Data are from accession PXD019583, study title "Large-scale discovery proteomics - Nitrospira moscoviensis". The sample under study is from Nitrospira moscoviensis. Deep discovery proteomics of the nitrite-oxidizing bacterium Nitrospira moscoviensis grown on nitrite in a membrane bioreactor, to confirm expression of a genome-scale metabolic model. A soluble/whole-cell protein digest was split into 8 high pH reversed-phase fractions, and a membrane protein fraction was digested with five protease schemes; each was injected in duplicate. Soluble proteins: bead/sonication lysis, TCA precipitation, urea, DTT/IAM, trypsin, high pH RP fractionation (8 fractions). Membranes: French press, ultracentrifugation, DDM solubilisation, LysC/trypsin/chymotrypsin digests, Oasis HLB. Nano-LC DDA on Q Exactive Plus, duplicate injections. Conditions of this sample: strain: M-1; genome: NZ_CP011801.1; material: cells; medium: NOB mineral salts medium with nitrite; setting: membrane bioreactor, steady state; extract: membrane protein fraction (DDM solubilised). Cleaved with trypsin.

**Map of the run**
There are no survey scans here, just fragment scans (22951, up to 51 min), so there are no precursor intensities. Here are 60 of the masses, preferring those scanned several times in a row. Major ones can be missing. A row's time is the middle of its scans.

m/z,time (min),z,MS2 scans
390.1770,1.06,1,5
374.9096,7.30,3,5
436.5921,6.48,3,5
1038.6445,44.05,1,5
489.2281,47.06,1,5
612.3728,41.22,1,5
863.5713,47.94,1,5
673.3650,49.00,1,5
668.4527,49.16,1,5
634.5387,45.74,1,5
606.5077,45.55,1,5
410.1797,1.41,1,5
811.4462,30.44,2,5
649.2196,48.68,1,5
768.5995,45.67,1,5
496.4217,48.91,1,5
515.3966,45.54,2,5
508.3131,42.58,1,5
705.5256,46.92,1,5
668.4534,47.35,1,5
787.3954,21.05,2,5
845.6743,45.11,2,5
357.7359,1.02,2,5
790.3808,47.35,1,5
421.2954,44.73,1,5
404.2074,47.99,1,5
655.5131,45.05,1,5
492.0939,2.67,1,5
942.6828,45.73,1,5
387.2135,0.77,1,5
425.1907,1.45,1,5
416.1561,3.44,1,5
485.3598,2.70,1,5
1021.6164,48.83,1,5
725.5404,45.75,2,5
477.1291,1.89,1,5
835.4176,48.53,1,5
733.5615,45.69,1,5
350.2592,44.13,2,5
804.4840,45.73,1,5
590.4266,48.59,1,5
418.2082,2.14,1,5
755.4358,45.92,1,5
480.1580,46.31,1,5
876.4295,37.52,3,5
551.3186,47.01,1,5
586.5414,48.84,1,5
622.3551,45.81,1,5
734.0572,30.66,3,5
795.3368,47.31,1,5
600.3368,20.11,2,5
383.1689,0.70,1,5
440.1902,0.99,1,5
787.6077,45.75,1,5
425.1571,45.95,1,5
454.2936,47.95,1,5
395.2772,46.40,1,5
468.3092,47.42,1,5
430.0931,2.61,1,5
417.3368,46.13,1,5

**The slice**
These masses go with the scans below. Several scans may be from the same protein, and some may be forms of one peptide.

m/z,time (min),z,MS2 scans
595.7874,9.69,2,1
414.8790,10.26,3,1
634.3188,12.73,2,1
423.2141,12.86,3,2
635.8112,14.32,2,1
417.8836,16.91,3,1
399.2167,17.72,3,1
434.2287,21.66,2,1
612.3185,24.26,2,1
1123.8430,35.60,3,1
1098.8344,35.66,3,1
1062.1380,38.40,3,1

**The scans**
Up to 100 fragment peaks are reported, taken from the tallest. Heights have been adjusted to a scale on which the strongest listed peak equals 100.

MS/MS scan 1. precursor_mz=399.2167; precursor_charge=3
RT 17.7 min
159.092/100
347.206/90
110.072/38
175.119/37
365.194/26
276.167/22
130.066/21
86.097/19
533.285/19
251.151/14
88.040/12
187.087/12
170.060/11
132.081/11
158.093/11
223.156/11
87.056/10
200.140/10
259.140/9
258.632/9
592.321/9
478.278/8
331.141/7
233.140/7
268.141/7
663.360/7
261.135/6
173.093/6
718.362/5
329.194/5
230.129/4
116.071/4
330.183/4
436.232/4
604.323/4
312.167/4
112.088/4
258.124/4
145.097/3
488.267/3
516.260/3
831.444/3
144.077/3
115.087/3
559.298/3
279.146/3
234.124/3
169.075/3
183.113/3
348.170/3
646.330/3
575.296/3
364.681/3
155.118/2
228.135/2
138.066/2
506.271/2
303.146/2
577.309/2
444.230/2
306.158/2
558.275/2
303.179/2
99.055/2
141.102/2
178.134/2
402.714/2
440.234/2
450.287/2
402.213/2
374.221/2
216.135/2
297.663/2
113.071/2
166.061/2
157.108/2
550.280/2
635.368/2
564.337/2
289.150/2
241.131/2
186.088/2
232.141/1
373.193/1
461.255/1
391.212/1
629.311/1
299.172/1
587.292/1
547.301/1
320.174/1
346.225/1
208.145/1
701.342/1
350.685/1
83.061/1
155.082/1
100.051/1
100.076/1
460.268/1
Fragment assignments:
- y1+ +R, 175.119
- y2+ +T, 276.167
- y3+ +A, 347.206
- y4+ +W, 533.285
- y5+ +A, 604.323
- y6+ +N, 718.362
- y7+ +I, 831.444
- b2+ +NL, 228.135
- b3+ +H, 365.194
- b4+ +I, 478.278
- b5+ +N, 592.321
- b6+ +A, 663.360
- y1-H2O+, 157.108
- y1-NH3+, 158.093
- y2-NH3+, 259.140
- y3-H2O+, 329.194
- y4-NH3+, 516.260
- y4-NH3++, 258.632
- y5-NH3+, 587.292
- y6-NH3+, 701.342
- b3-NH3+, 348.170
- b4-H2O+, 460.268
- b4-NH3+, 461.255
- b5-NH3+, 575.296
- b6-NH3+, 646.330
- a1+, 87.056
- a2+, 200.140
- a4+, 450.287
- a6+, 635.368
- internal AT-CO, 145.097
- internal AT-H2O, 155.082
- internal AT, 173.093
- internal NA, 186.088
- internal LH-CO, 223.156
- internal AW-CO, 230.129
- internal LH, 251.151
- internal AW, 258.124
- internal INA, 299.172
- internal HINA, 436.232
- immonium L/I, 86.097
- immonium H, 110.072
- immonium R-NH3, 112.088
- immonium W, 159.092
Peptide call: NLHINAWATR
Confidence: very strong
Protein: Alginate export domain-containing protein (NITMOv2_4425, A0A0K2GIM6)

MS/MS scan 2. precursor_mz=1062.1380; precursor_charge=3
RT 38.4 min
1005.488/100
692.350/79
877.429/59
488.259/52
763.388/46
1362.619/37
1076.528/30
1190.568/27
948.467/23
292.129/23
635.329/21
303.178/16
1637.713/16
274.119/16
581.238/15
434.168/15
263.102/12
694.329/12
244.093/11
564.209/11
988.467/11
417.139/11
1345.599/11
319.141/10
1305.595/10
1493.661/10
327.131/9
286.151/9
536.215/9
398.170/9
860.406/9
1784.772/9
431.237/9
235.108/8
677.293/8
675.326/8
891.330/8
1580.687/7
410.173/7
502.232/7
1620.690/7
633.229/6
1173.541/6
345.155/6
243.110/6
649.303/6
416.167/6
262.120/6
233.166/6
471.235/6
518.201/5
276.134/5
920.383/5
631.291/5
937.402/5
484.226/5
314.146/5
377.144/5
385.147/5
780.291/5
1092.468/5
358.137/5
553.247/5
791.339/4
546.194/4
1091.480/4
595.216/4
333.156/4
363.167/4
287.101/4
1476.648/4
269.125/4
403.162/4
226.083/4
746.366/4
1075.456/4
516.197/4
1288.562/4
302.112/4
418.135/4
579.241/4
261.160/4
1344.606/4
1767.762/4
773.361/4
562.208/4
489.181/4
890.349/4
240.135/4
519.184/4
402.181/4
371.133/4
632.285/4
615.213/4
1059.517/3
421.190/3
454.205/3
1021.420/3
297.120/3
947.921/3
Fragment assignments:
- y2+ +QR, 303.178
- y3+ +Q, 431.237
- y4+ +G, 488.259
- y5+ +F, 635.329
- y6+ +G, 692.350
- y7+ +A, 763.388
- y8+ +N, 877.429
- y9+ +A, 948.467
- y10+ +G, 1005.488
- y11+ +A, 1076.528
- y12+ +N, 1190.568
- y13+ +D, 1305.595
- y14+ +G, 1362.619
- y15+ +M, 1493.661
- y16+ +S, 1580.687
- y17+ +G, 1637.713
- y18+ +F, 1784.772
- b3+ +GNF, 319.141
- b4+ +D, 434.168
- b5+ +F, 581.238
- b8+ +INE, 937.402
- y2-NH3+, 286.151
- y4-NH3+, 471.235
- y6-NH3+, 675.326
- y7-NH3+, 746.366
- y8-NH3+, 860.406
- y10-NH3+, 988.467
- y12-NH3+, 1173.541
- y13-NH3+, 1288.562
- y14-H2O+, 1344.606
- y14-NH3+, 1345.599
- y17-NH3+, 1620.690
- y18-NH3+, 1767.762
- y19-H2O++, 947.921
- b3-NH3+, 302.112
- b4-NH3+, 417.139
- b5-NH3+, 564.209
- b6-NH3+, 677.293
- b7-NH3+, 791.339
- b8-NH3+, 920.383
- b9-NH3+, 1021.420
- b10-H2O+, 1091.480
- b10-NH3+, 1092.468
- internal NE-H2O, 226.083
- internal FI-CO, 233.166
- internal AY, 235.108
- internal NAG, 243.110
- internal NE, 244.093
- internal FI, 261.160
- internal NF, 262.120
- internal FD, 263.102
- internal QF, 276.134
- internal GDN, 287.101
- internal YQ, 292.129
- internal GQQ, 314.146
- internal QFG, 333.156
- internal GDNA, 358.137
- internal AYQ, 363.167
- internal NFD, 377.144
- internal FDF, 410.173
Peptide call: GNFDFINETAYQFGSMGDNAGANAGFGQQR
Confidence: very strong
Protein: Alginate export domain-containing protein (NITMOv2_4425, A0A0K2GIM6)

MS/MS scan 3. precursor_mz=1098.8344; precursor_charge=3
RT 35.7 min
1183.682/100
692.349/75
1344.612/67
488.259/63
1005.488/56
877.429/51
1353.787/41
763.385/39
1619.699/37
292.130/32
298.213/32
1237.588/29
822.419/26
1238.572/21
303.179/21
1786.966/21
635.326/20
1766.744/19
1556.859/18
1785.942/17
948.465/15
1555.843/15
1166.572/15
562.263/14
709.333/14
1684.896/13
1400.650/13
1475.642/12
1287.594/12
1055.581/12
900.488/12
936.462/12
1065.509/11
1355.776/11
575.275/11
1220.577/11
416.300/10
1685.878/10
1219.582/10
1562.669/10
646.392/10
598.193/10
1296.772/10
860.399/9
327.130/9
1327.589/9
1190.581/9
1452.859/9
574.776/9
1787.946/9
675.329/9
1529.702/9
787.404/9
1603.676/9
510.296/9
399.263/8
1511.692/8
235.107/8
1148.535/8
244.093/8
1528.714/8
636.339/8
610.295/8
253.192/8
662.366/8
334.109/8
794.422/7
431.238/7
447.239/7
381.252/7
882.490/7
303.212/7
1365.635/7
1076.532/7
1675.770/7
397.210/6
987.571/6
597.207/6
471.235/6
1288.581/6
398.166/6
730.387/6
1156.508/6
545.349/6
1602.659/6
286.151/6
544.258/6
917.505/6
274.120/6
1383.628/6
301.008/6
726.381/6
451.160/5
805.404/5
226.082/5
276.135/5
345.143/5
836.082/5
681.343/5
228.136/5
Against scan 2, this peptide measures about 110.09 Da heavier. Recurring here: that scan's y5+, y6+, y7+, y8+, y9+, y10+, y11+ and y12+.
Fragment assignments:
- y2+ +QR, 303.179
- y3+ +Q, 431.238
- y4+ +G, 488.259
- y5+ +F, 635.326
- y6+ +G, 692.349
- y7+ +A, 763.385
- y8+ +N, 877.429
- y9+ +A, 948.465
- y10+ +G, 1005.488
- y11+ +A, 1076.532
- y12+ +N, 1190.581
- y13+ +D(-18.01), 1287.594
- y14+ +G, 1344.612
- y15+ +M, 1475.642
- y16+ +S, 1562.669
- y17+ +G, 1619.699
- b4+, 447.239
- b5+ +D, 562.263
- b6+ +F, 709.333
- b7+ +I, 822.419
- b8+ +N, 936.462
- b9+ +E, 1065.509
- b11+ +TA, 1237.588
- b12+ +Y, 1400.650
- b13+ +Q, 1528.714
- b14+ +F, 1675.770
- y2-NH3+, 286.151
- y4-NH3+, 471.235
- y6-NH3+, 675.329
- y8-NH3+, 860.399
- y14-NH3+, 1327.589
- y17-NH3+, 1602.659
- b5-H2O+, 544.258
- b10-H2O+, 1148.535
- b10-H2O++, 574.776
- b11-H2O+, 1219.582
- b11-NH3+, 1220.577
- b11-H2O++, 610.295
- b12-NH3+, 1383.628
- b13-NH3+, 1511.692
- a7+, 794.422
- internal NE-H2O, 226.082
- internal IN, 228.136
- internal AY, 235.107
- internal NE, 244.093
- internal QF, 276.135
- internal YQ, 292.130
- internal NET-H2O, 327.130
- internal NET, 345.143
- b10-H2O++ isotope, 575.275
- y17-NH3+ isotope, 1603.676
Peptide call: KGNFDFINETAYQFGSMGD(-18.01)NAGANAGFGQQR
Confidence: strong
Protein: Alginate export domain-containing protein (NITMOv2_4425, A0A0K2GIM6)

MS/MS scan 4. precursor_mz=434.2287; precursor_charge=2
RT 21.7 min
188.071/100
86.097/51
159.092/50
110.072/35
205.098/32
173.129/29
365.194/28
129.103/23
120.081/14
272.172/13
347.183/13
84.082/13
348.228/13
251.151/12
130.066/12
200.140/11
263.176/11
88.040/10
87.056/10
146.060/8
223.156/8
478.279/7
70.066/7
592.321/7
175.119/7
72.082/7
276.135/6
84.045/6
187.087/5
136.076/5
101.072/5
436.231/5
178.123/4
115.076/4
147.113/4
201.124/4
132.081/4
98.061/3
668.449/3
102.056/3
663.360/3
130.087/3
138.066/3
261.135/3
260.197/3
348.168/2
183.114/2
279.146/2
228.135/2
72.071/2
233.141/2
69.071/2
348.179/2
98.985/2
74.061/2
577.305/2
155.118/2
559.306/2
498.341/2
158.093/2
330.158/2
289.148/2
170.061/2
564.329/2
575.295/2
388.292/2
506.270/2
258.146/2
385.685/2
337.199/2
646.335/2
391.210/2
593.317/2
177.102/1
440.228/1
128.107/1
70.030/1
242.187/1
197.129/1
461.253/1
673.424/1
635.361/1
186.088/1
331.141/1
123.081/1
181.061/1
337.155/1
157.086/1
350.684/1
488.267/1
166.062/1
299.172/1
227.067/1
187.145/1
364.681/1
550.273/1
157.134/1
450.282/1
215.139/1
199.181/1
Compared with scan 1, the neutral mass is about 328.19 Da lighter. Recurring here: scan 1's b2+, b3+, b4+, b5+ and b6+. Moved by the same mass: that scan's y4+ to 205.098 (y1+ here), y5+ to 276.135 (y2+ here).
Fragment assignments:
- y1+ +W, 205.098
- y2+ +A, 276.135
- b2+ +NL, 228.135
- b3+ +H, 365.194
- b4+ +I, 478.279
- b5+ +N, 592.321
- b6+ +A, 663.360
- y1-H2O+, 187.087
- b3-H2O+, 347.183
- b3-NH3+, 348.168
- b4-NH3+, 461.253
- b5-NH3+, 575.295
- b6-NH3+, 646.335
- a1+, 87.056
- a2+, 200.140
- a3+, 337.199
- a4+, 450.282
- a5+, 564.329
- a6+, 635.361
- internal INA, 299.172
- internal HINA, 436.231
- immonium L/I, 86.097
- immonium H, 110.072
- immonium W, 159.092
Peptide call: NLHINAW
Confidence: strong
Protein: Alginate export domain-containing protein (NITMOv2_4425, A0A0K2GIM6)

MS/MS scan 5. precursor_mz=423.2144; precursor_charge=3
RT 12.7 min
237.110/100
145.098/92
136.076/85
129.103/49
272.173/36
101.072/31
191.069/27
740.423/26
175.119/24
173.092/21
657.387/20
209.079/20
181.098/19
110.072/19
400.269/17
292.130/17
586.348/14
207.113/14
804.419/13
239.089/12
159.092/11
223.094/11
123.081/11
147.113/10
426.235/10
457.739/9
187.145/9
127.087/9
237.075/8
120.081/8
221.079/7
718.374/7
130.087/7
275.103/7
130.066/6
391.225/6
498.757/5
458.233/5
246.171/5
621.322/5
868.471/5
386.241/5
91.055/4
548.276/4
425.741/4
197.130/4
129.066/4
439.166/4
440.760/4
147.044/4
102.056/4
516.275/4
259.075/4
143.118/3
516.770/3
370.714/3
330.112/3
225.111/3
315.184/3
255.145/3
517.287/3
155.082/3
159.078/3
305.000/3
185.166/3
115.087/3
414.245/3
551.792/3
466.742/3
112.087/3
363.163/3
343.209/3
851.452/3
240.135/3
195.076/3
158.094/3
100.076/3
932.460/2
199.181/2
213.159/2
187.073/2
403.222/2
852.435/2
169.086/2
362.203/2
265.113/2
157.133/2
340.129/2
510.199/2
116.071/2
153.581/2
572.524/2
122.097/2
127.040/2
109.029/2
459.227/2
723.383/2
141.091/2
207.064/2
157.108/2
Fragment assignments:
- y1+ +R, 175.119
- y2+ +P, 272.173
- y3+ +K, 400.269
- y4+ +W, 586.348
- y5+ +A, 657.387
- y6+ +M(+15.99), 804.419
- y7++ +Q, 466.742
- y8++ +Y, 548.276
- b2+ +TA, 173.092
- y1-H2O+, 157.108
- y1-NH3+, 158.094
- y2-NH3+, 255.145
- y6-CH4SO+, 740.423
- y7-NH3++, 458.233
- y8-CH4SO++, 516.275
- b2-H2O+, 155.082
- b8-CH4SO+, 932.460
- a2+, 145.098
- internal YQM(+15.99), 439.166
- immonium Q, 101.072
- immonium R-NH3, 112.087
- immonium Y, 136.076
- immonium W, 159.092
Peptide call: TAYQM(+15.99)AWKPR
Confidence: very strong
Protein: Alginate export domain-containing protein (NITMOv2_4425, A0A0K2GIM6)

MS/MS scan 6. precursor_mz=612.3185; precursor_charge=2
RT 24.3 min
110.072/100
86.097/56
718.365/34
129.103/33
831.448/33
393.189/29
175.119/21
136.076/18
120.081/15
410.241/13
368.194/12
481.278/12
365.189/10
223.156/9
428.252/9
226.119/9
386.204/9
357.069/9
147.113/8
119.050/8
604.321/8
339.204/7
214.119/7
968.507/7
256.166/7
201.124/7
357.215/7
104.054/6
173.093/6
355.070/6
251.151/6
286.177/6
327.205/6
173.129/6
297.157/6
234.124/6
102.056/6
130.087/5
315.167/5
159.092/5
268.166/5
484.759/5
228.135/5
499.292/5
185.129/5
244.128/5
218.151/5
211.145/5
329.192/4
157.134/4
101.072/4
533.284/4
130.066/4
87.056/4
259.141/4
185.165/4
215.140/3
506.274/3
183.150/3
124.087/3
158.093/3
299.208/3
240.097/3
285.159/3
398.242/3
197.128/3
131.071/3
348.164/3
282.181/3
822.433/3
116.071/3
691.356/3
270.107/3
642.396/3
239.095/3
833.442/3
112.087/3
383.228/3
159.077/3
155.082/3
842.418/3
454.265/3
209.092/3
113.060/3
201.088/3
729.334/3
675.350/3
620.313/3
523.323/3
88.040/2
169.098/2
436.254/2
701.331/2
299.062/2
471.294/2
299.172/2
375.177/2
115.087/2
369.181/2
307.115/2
Relative to scan 1, this peptide measures about 27.99 Da heavier. Shared peaks include that scan's y1+, y4+, y5+, y6+ and y7+. Shifted by that mass: scan 1's b3+ to 393.189, b4+ to 506.274, b5+ to 620.313, b6+ to 691.356.
Fragment assignments:
- y1+ +R, 175.119
- y4+ +WAT, 533.284
- y5+ +A, 604.321
- y6+ +N, 718.365
- y7+ +I, 831.448
- y8+ +H, 968.507
- y8++, 484.759
- b3+ +(+27.99)-NLH, 393.189
- b4+ +I, 506.274
- b5+ +N, 620.313
- b6+ +A, 691.356
- y1-NH3+, 158.093
- y2-NH3+, 259.141
- y3-H2O+, 329.192
- y6-NH3+, 701.331
- b3-H2O+, 375.177
- a2+, 228.135
- internal AT-H2O, 155.082
- internal AT, 173.093
- internal LH-CO, 223.156
- internal LH, 251.151
- internal INA, 299.172
- immonium L/I, 86.097
- immonium N, 87.056
- immonium H, 110.072
- immonium R-NH3, 112.087
- immonium W, 159.092
Peptide call: (+27.99)-NLHINAWATR
Confidence: moderate
Protein: Alginate export domain-containing protein (NITMOv2_4425, A0A0K2GIM6), if the peptide is right

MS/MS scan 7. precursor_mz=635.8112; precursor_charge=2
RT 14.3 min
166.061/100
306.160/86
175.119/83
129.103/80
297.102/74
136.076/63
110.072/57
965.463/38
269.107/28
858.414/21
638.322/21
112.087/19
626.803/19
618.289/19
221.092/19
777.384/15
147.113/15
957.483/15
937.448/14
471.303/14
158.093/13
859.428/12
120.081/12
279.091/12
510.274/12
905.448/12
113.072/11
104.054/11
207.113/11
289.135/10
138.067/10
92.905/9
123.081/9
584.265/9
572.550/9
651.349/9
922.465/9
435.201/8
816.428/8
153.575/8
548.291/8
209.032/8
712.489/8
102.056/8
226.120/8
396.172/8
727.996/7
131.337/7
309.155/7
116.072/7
Fragment assignments:
- y1+ +R, 175.119
- y2+ +M, 306.160
- y3+ +E, 435.201
- y4+ +I, 548.291
- b1+ +(+27.99)-H, 166.061
- b2+ +M, 297.102
- b3+ +V, 396.172
- b8+, 965.463
- y1-NH3+, 158.093
- y2-NH3+, 289.135
- b2-H2O+, 279.091
- a1+, 138.067
- a2+, 269.107
- precursor-H2O++, 626.803
- immonium E, 102.056
- immonium M, 104.054
- immonium H, 110.072
- immonium R-NH3, 112.087
Peptide call: (+27.99)-HMVGNRIEMR
Confidence: strong
Protein: Alginate export domain-containing protein (NITMOv2_4425, A0A0K2GIM6)

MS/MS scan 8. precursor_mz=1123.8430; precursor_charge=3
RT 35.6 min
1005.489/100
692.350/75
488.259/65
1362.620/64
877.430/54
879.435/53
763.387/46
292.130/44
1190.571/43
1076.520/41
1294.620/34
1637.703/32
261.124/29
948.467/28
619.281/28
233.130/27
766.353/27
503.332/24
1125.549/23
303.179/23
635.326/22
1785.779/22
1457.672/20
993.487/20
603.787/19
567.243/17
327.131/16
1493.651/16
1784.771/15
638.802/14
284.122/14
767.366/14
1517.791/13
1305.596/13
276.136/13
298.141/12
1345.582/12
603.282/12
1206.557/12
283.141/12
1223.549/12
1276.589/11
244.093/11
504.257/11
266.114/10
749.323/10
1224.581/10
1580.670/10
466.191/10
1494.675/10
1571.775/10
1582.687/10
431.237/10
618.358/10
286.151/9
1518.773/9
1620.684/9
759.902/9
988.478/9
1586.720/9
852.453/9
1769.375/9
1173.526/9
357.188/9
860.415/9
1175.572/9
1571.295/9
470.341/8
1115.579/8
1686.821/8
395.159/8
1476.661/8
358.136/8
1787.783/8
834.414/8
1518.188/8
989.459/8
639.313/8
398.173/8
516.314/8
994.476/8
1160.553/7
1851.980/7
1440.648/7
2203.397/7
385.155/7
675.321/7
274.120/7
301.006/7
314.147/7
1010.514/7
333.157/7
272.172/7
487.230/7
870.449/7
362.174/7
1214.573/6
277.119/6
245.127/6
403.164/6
Relative to scan 3, this peptide measures about 75.03 Da heavier. Recurring here: scan 3's y5+, y6+, y7+, y8+, y9+, y10+, y11+ and y12+. Shifted by that mass: scan 3's y13+ to 1362.620 (y14+ here), y16+ to 1637.703 (y17+ here).
Fragment assignments:
- y2+ +QR, 303.179
- y3+ +Q, 431.237
- y4+ +G, 488.259
- y5+ +F, 635.326
- y6+ +G, 692.350
- y7+ +A, 763.387
- y8+ +N, 877.430
- y9+ +A, 948.467
- y10+ +G, 1005.489
- y11+ +A, 1076.520
- y12+ +N, 1190.571
- y13+ +D, 1305.596
- y14+ +G, 1362.620
- y15+ +M, 1493.651
- y16+ +S, 1580.670
- y17+ +G, 1637.703
- y18+ +F, 1784.771
- b3+ +(+57.02)-KGN, 357.188
- b4+ +F, 504.257
- b5+ +D, 619.281
- b6+ +F, 766.353
- b7+ +I, 879.435
- b8+ +N, 993.487
- b11+ +ETA, 1294.620
- b12+ +Y, 1457.672
- y2-NH3+, 286.151
- y6-NH3+, 675.321
- y12-NH3+, 1173.526
- y14-NH3+, 1345.582
- y17-NH3+, 1620.684
- b4-NH3+, 487.230
- b6-NH3+, 749.323
- b10-NH3+, 1206.557
- b10-H2O++, 603.282
- b11-H2O+, 1276.589
- b11-H2O++, 638.802
- b12-NH3+, 1440.648
- internal NE, 244.093
- internal QF, 276.136
- internal YQ, 292.130
- internal GQQ, 314.147
- internal QFG, 333.157
- internal GDNA, 358.136
- y18+ isotope, 1785.779
Peptide call: (+57.02)-KGNFDFINETAYQFGSMGDNAGANAGFGQQR
Confidence: weak
Alternatives: K(+57.02)GNFDFINETAYQFGSMGDNAGANAGFGQQR, very weak
The doubt is over which residue is modified.
Protein: Alginate export domain-containing protein (NITMOv2_4425, A0A0K2GIM6), if the peptide is right

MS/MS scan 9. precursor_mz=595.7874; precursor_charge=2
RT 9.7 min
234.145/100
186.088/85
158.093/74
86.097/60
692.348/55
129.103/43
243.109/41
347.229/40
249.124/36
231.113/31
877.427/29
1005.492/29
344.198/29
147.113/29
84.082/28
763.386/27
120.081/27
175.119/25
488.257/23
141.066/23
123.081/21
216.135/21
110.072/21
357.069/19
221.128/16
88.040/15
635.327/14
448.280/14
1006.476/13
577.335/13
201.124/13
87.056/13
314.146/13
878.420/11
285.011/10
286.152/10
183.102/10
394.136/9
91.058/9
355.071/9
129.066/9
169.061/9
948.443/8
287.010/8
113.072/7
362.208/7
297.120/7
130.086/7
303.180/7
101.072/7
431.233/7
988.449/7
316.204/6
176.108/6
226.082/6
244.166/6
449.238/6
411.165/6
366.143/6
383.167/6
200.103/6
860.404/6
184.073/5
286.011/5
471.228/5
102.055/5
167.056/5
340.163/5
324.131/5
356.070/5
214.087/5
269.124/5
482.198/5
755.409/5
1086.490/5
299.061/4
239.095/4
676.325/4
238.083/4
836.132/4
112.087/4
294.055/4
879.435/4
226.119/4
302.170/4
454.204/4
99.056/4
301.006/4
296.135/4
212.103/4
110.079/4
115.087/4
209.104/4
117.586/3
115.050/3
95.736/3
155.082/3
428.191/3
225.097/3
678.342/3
Against scan 2, the neutral mass is about 1993.83 Da lighter. Recurring here: scan 2's y2+, y3+, y4+, y5+, y6+, y7+, y8+ and y10+.
Fragment assignments:
- y1+ +R, 175.119
- y2+ +Q, 303.180
- y3+ +Q, 431.233
- y4+ +G, 488.257
- y5+ +F, 635.327
- y6+ +G, 692.348
- y7+ +A, 763.386
- y8+ +N, 877.427
- y10+ +GA, 1005.492
- b2+ +NA, 186.088
- b3+ +G, 243.109
- b4+ +A, 314.146
- b5+ +N, 428.191
- y2-NH3+, 286.152
- y4-NH3+, 471.228
- y8-NH3+, 860.404
- b2-NH3+, 169.061
- b3-H2O+, 225.097
- b3-NH3+, 226.082
- b4-H2O+, 296.135
- b4-NH3+, 297.120
- b5-NH3+, 411.165
- b6-NH3+, 482.198
- a1+, 87.056
- a2+, 158.093
- internal AGA, 200.103
- immonium Q, 101.072
- immonium R-NH3, 112.087
- immonium F, 120.081
Peptide call: NAGANAGFGQQR
Confidence: very strong
Protein: Alginate export domain-containing protein (NITMOv2_4425, A0A0K2GIM6)

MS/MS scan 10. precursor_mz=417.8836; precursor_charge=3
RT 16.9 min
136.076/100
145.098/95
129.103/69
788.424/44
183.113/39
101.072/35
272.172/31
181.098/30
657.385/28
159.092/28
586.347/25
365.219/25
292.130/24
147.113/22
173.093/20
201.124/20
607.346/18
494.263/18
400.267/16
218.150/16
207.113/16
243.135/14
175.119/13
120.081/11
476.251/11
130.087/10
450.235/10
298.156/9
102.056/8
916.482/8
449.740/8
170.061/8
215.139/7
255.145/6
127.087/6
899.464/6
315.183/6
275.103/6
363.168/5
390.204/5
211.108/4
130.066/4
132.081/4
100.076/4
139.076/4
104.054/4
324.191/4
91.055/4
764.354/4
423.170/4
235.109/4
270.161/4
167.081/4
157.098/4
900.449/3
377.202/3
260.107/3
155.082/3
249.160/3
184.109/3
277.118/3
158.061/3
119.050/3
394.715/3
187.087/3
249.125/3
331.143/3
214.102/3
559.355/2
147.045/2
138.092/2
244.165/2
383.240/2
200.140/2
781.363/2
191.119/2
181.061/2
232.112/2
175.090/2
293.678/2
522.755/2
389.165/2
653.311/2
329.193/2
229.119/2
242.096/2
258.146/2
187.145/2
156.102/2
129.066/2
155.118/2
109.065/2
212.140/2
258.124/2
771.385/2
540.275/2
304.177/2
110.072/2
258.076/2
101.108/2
Relative to scan 5, the neutral mass is about 15.99 Da lighter. Recurring here: scan 5's b2+, y1+, y2+, y3+, y4+ and y5+. Shifted by that mass, divided by the ion's charge: scan 5's y6+ to 788.424, y8++ to 540.275.
Fragment assignments:
- y1+ +R, 175.119
- y2+ +P, 272.172
- y3+ +K, 400.267
- y4+ +W, 586.347
- y4++, 293.678
- y5+ +A, 657.385
- y5++, 329.193
- y6+ +M, 788.424
- y6++, 394.715
- y7+ +Q, 916.482
- y8++ +Y, 540.275
- b2+ +TA, 173.093
- y2-NH3+, 255.145
- y3-NH3+, 383.240
- y7-NH3+, 899.464
- y7-NH3++, 450.235
- b2-H2O+, 155.082
- a2+, 145.098
- internal AY-CO, 207.113
- internal QM-CO, 232.112
- internal AY, 235.109
- internal AW, 258.124
- internal QM, 260.107
- internal YQ, 292.130
- internal WK, 315.183
- internal QMA, 331.143
- internal AYQ, 363.168
- internal MAW, 389.165
- internal YQM, 423.170
- immonium Q, 101.072
- immonium K, 101.108
- immonium M, 104.054
- immonium Y, 136.076
- immonium W, 159.092
Peptide call: TAYQMAWKPR
Confidence: very strong
Protein: Alginate export domain-containing protein (NITMOv2_4425, A0A0K2GIM6)

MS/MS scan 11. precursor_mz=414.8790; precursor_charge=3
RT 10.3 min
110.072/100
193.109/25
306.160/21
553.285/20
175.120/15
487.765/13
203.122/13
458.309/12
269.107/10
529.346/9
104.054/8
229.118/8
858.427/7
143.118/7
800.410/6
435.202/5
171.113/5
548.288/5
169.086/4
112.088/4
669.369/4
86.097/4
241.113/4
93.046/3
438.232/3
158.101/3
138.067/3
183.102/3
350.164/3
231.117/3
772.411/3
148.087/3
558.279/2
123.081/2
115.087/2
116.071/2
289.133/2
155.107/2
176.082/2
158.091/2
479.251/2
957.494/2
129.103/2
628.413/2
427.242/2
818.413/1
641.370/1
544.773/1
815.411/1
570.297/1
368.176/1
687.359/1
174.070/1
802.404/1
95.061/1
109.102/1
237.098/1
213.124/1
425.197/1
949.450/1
Relative to scan 7, this peptide measures about 27.99 Da lighter. Recurring here: that scan's y1+, y2+, y3+ and y4+. Moved by the same mass: scan 7's b2+ to 269.107, b3+ to 368.176.
Fragment assignments:
- y1+ +R, 175.120
- y2+ +M, 306.160
- y3+ +E, 435.202
- y4+ +I, 548.288
- y7++ +GNR, 438.232
- y8++ +V, 487.765
- y9++ +M, 553.285
- b2+ +HM, 269.107
- b3+ +V, 368.176
- b4+ +G, 425.197
- y1-NH3+, 158.091
- y2-NH3+, 289.133
- y5-NH3+, 687.359
- y7-NH3+, 858.427
- y8-NH3+, 957.494
- y8-NH3++, 479.251
- y9-NH3++, 544.773
- b3-H2O+, 350.164
- a2+, 241.113
- internal MV-CO, 203.122
- internal MV, 231.117
- internal VGNR, 427.242
- immonium L/I, 86.097
- immonium M, 104.054
- immonium H, 110.072
- immonium R-NH3, 112.088
Peptide call: HMVGNRIEMR
Confidence: very strong
Protein: Alginate export domain-containing protein (NITMOv2_4425, A0A0K2GIM6)

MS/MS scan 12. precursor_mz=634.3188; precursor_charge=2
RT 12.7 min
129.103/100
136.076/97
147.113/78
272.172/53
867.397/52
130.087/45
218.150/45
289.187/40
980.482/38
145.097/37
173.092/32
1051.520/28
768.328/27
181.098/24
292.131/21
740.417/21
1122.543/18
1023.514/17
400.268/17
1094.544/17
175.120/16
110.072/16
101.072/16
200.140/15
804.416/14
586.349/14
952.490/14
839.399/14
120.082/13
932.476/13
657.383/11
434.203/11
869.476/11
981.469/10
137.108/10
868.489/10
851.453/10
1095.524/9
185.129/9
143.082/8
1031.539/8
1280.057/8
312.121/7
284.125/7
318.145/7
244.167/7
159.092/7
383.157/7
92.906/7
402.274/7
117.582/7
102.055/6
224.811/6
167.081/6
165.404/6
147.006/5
Same neutral mass as scan 5, at another charge and at about the same time. Shared peaks include that scan's b2+, y1+, y2+, y3+, y4+, y5+ and y6+.
Fragment assignments:
- y1+ +R, 175.120
- y2+ +P, 272.172
- y3+ +K, 400.268
- y4+ +W, 586.349
- y5+ +A, 657.383
- y6+ +M(+15.99), 804.416
- y7+ +Q, 932.476
- y8+ +Y, 1095.524
- b2+ +TA, 173.092
- y6-CH4SO+, 740.417
- y8-CH4SO+, 1031.539
- b3-H2O+, 318.145
- a2+, 145.097
- immonium Q, 101.072
- immonium Y, 136.076
- immonium W, 159.092
Peptide call: TAYQM(+15.99)AWKPR
Confidence: very strong
Protein: Alginate export domain-containing protein (NITMOv2_4425, A0A0K2GIM6)

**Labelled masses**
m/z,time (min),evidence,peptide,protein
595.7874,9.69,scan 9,NAGANAGFGQQR,Alginate export domain-containing protein (A0A0K2GIM6)
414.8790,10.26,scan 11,HMVGNRIEMR,Alginate export domain-containing protein (A0A0K2GIM6)
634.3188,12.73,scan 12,TAYQM(+15.99)AWKPR,Alginate export domain-containing protein (A0A0K2GIM6)
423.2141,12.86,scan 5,TAYQM(+15.99)AWKPR,Alginate export domain-containing protein (A0A0K2GIM6)
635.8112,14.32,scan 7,(+27.99)-HMVGNRIEMR,Alginate export domain-containing protein (A0A0K2GIM6)
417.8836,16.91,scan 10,TAYQMAWKPR,Alginate export domain-containing protein (A0A0K2GIM6)
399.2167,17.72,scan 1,NLHINAWATR,Alginate export domain-containing protein (A0A0K2GIM6)
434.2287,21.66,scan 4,NLHINAW,Alginate export domain-containing protein (A0A0K2GIM6)
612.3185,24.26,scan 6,(+27.99)-NLHINAWATR (uncertain),"Alginate export domain-containing protein (A0A0K2GIM6), if the peptide is right"
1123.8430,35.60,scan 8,(+57.02)-KGNFDFINETAYQFGSMGDNAGANAGFGQQR (uncertain),"Alginate export domain-containing protein (A0A0K2GIM6), if the peptide is right"
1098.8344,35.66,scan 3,KGNFDFINETAYQFGSMGD(-18.01)NAGANAGFGQQR,Alginate export domain-containing protein (A0A0K2GIM6)
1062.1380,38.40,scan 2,GNFDFINETAYQFGSMGDNAGANAGFGQQR,Alginate export domain-containing protein (A0A0K2GIM6)

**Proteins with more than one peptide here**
- Scans 1, 2, 3, 4, 5, 7, 9, 10, 11 and 12: 7 peptides of Alginate export domain-containing protein (NITMOv2_4425, A0A0K2GIM6). These scans cover residues 344-394 and 400-409 of its 568 residues. Scans 6 and 8 may belong here too.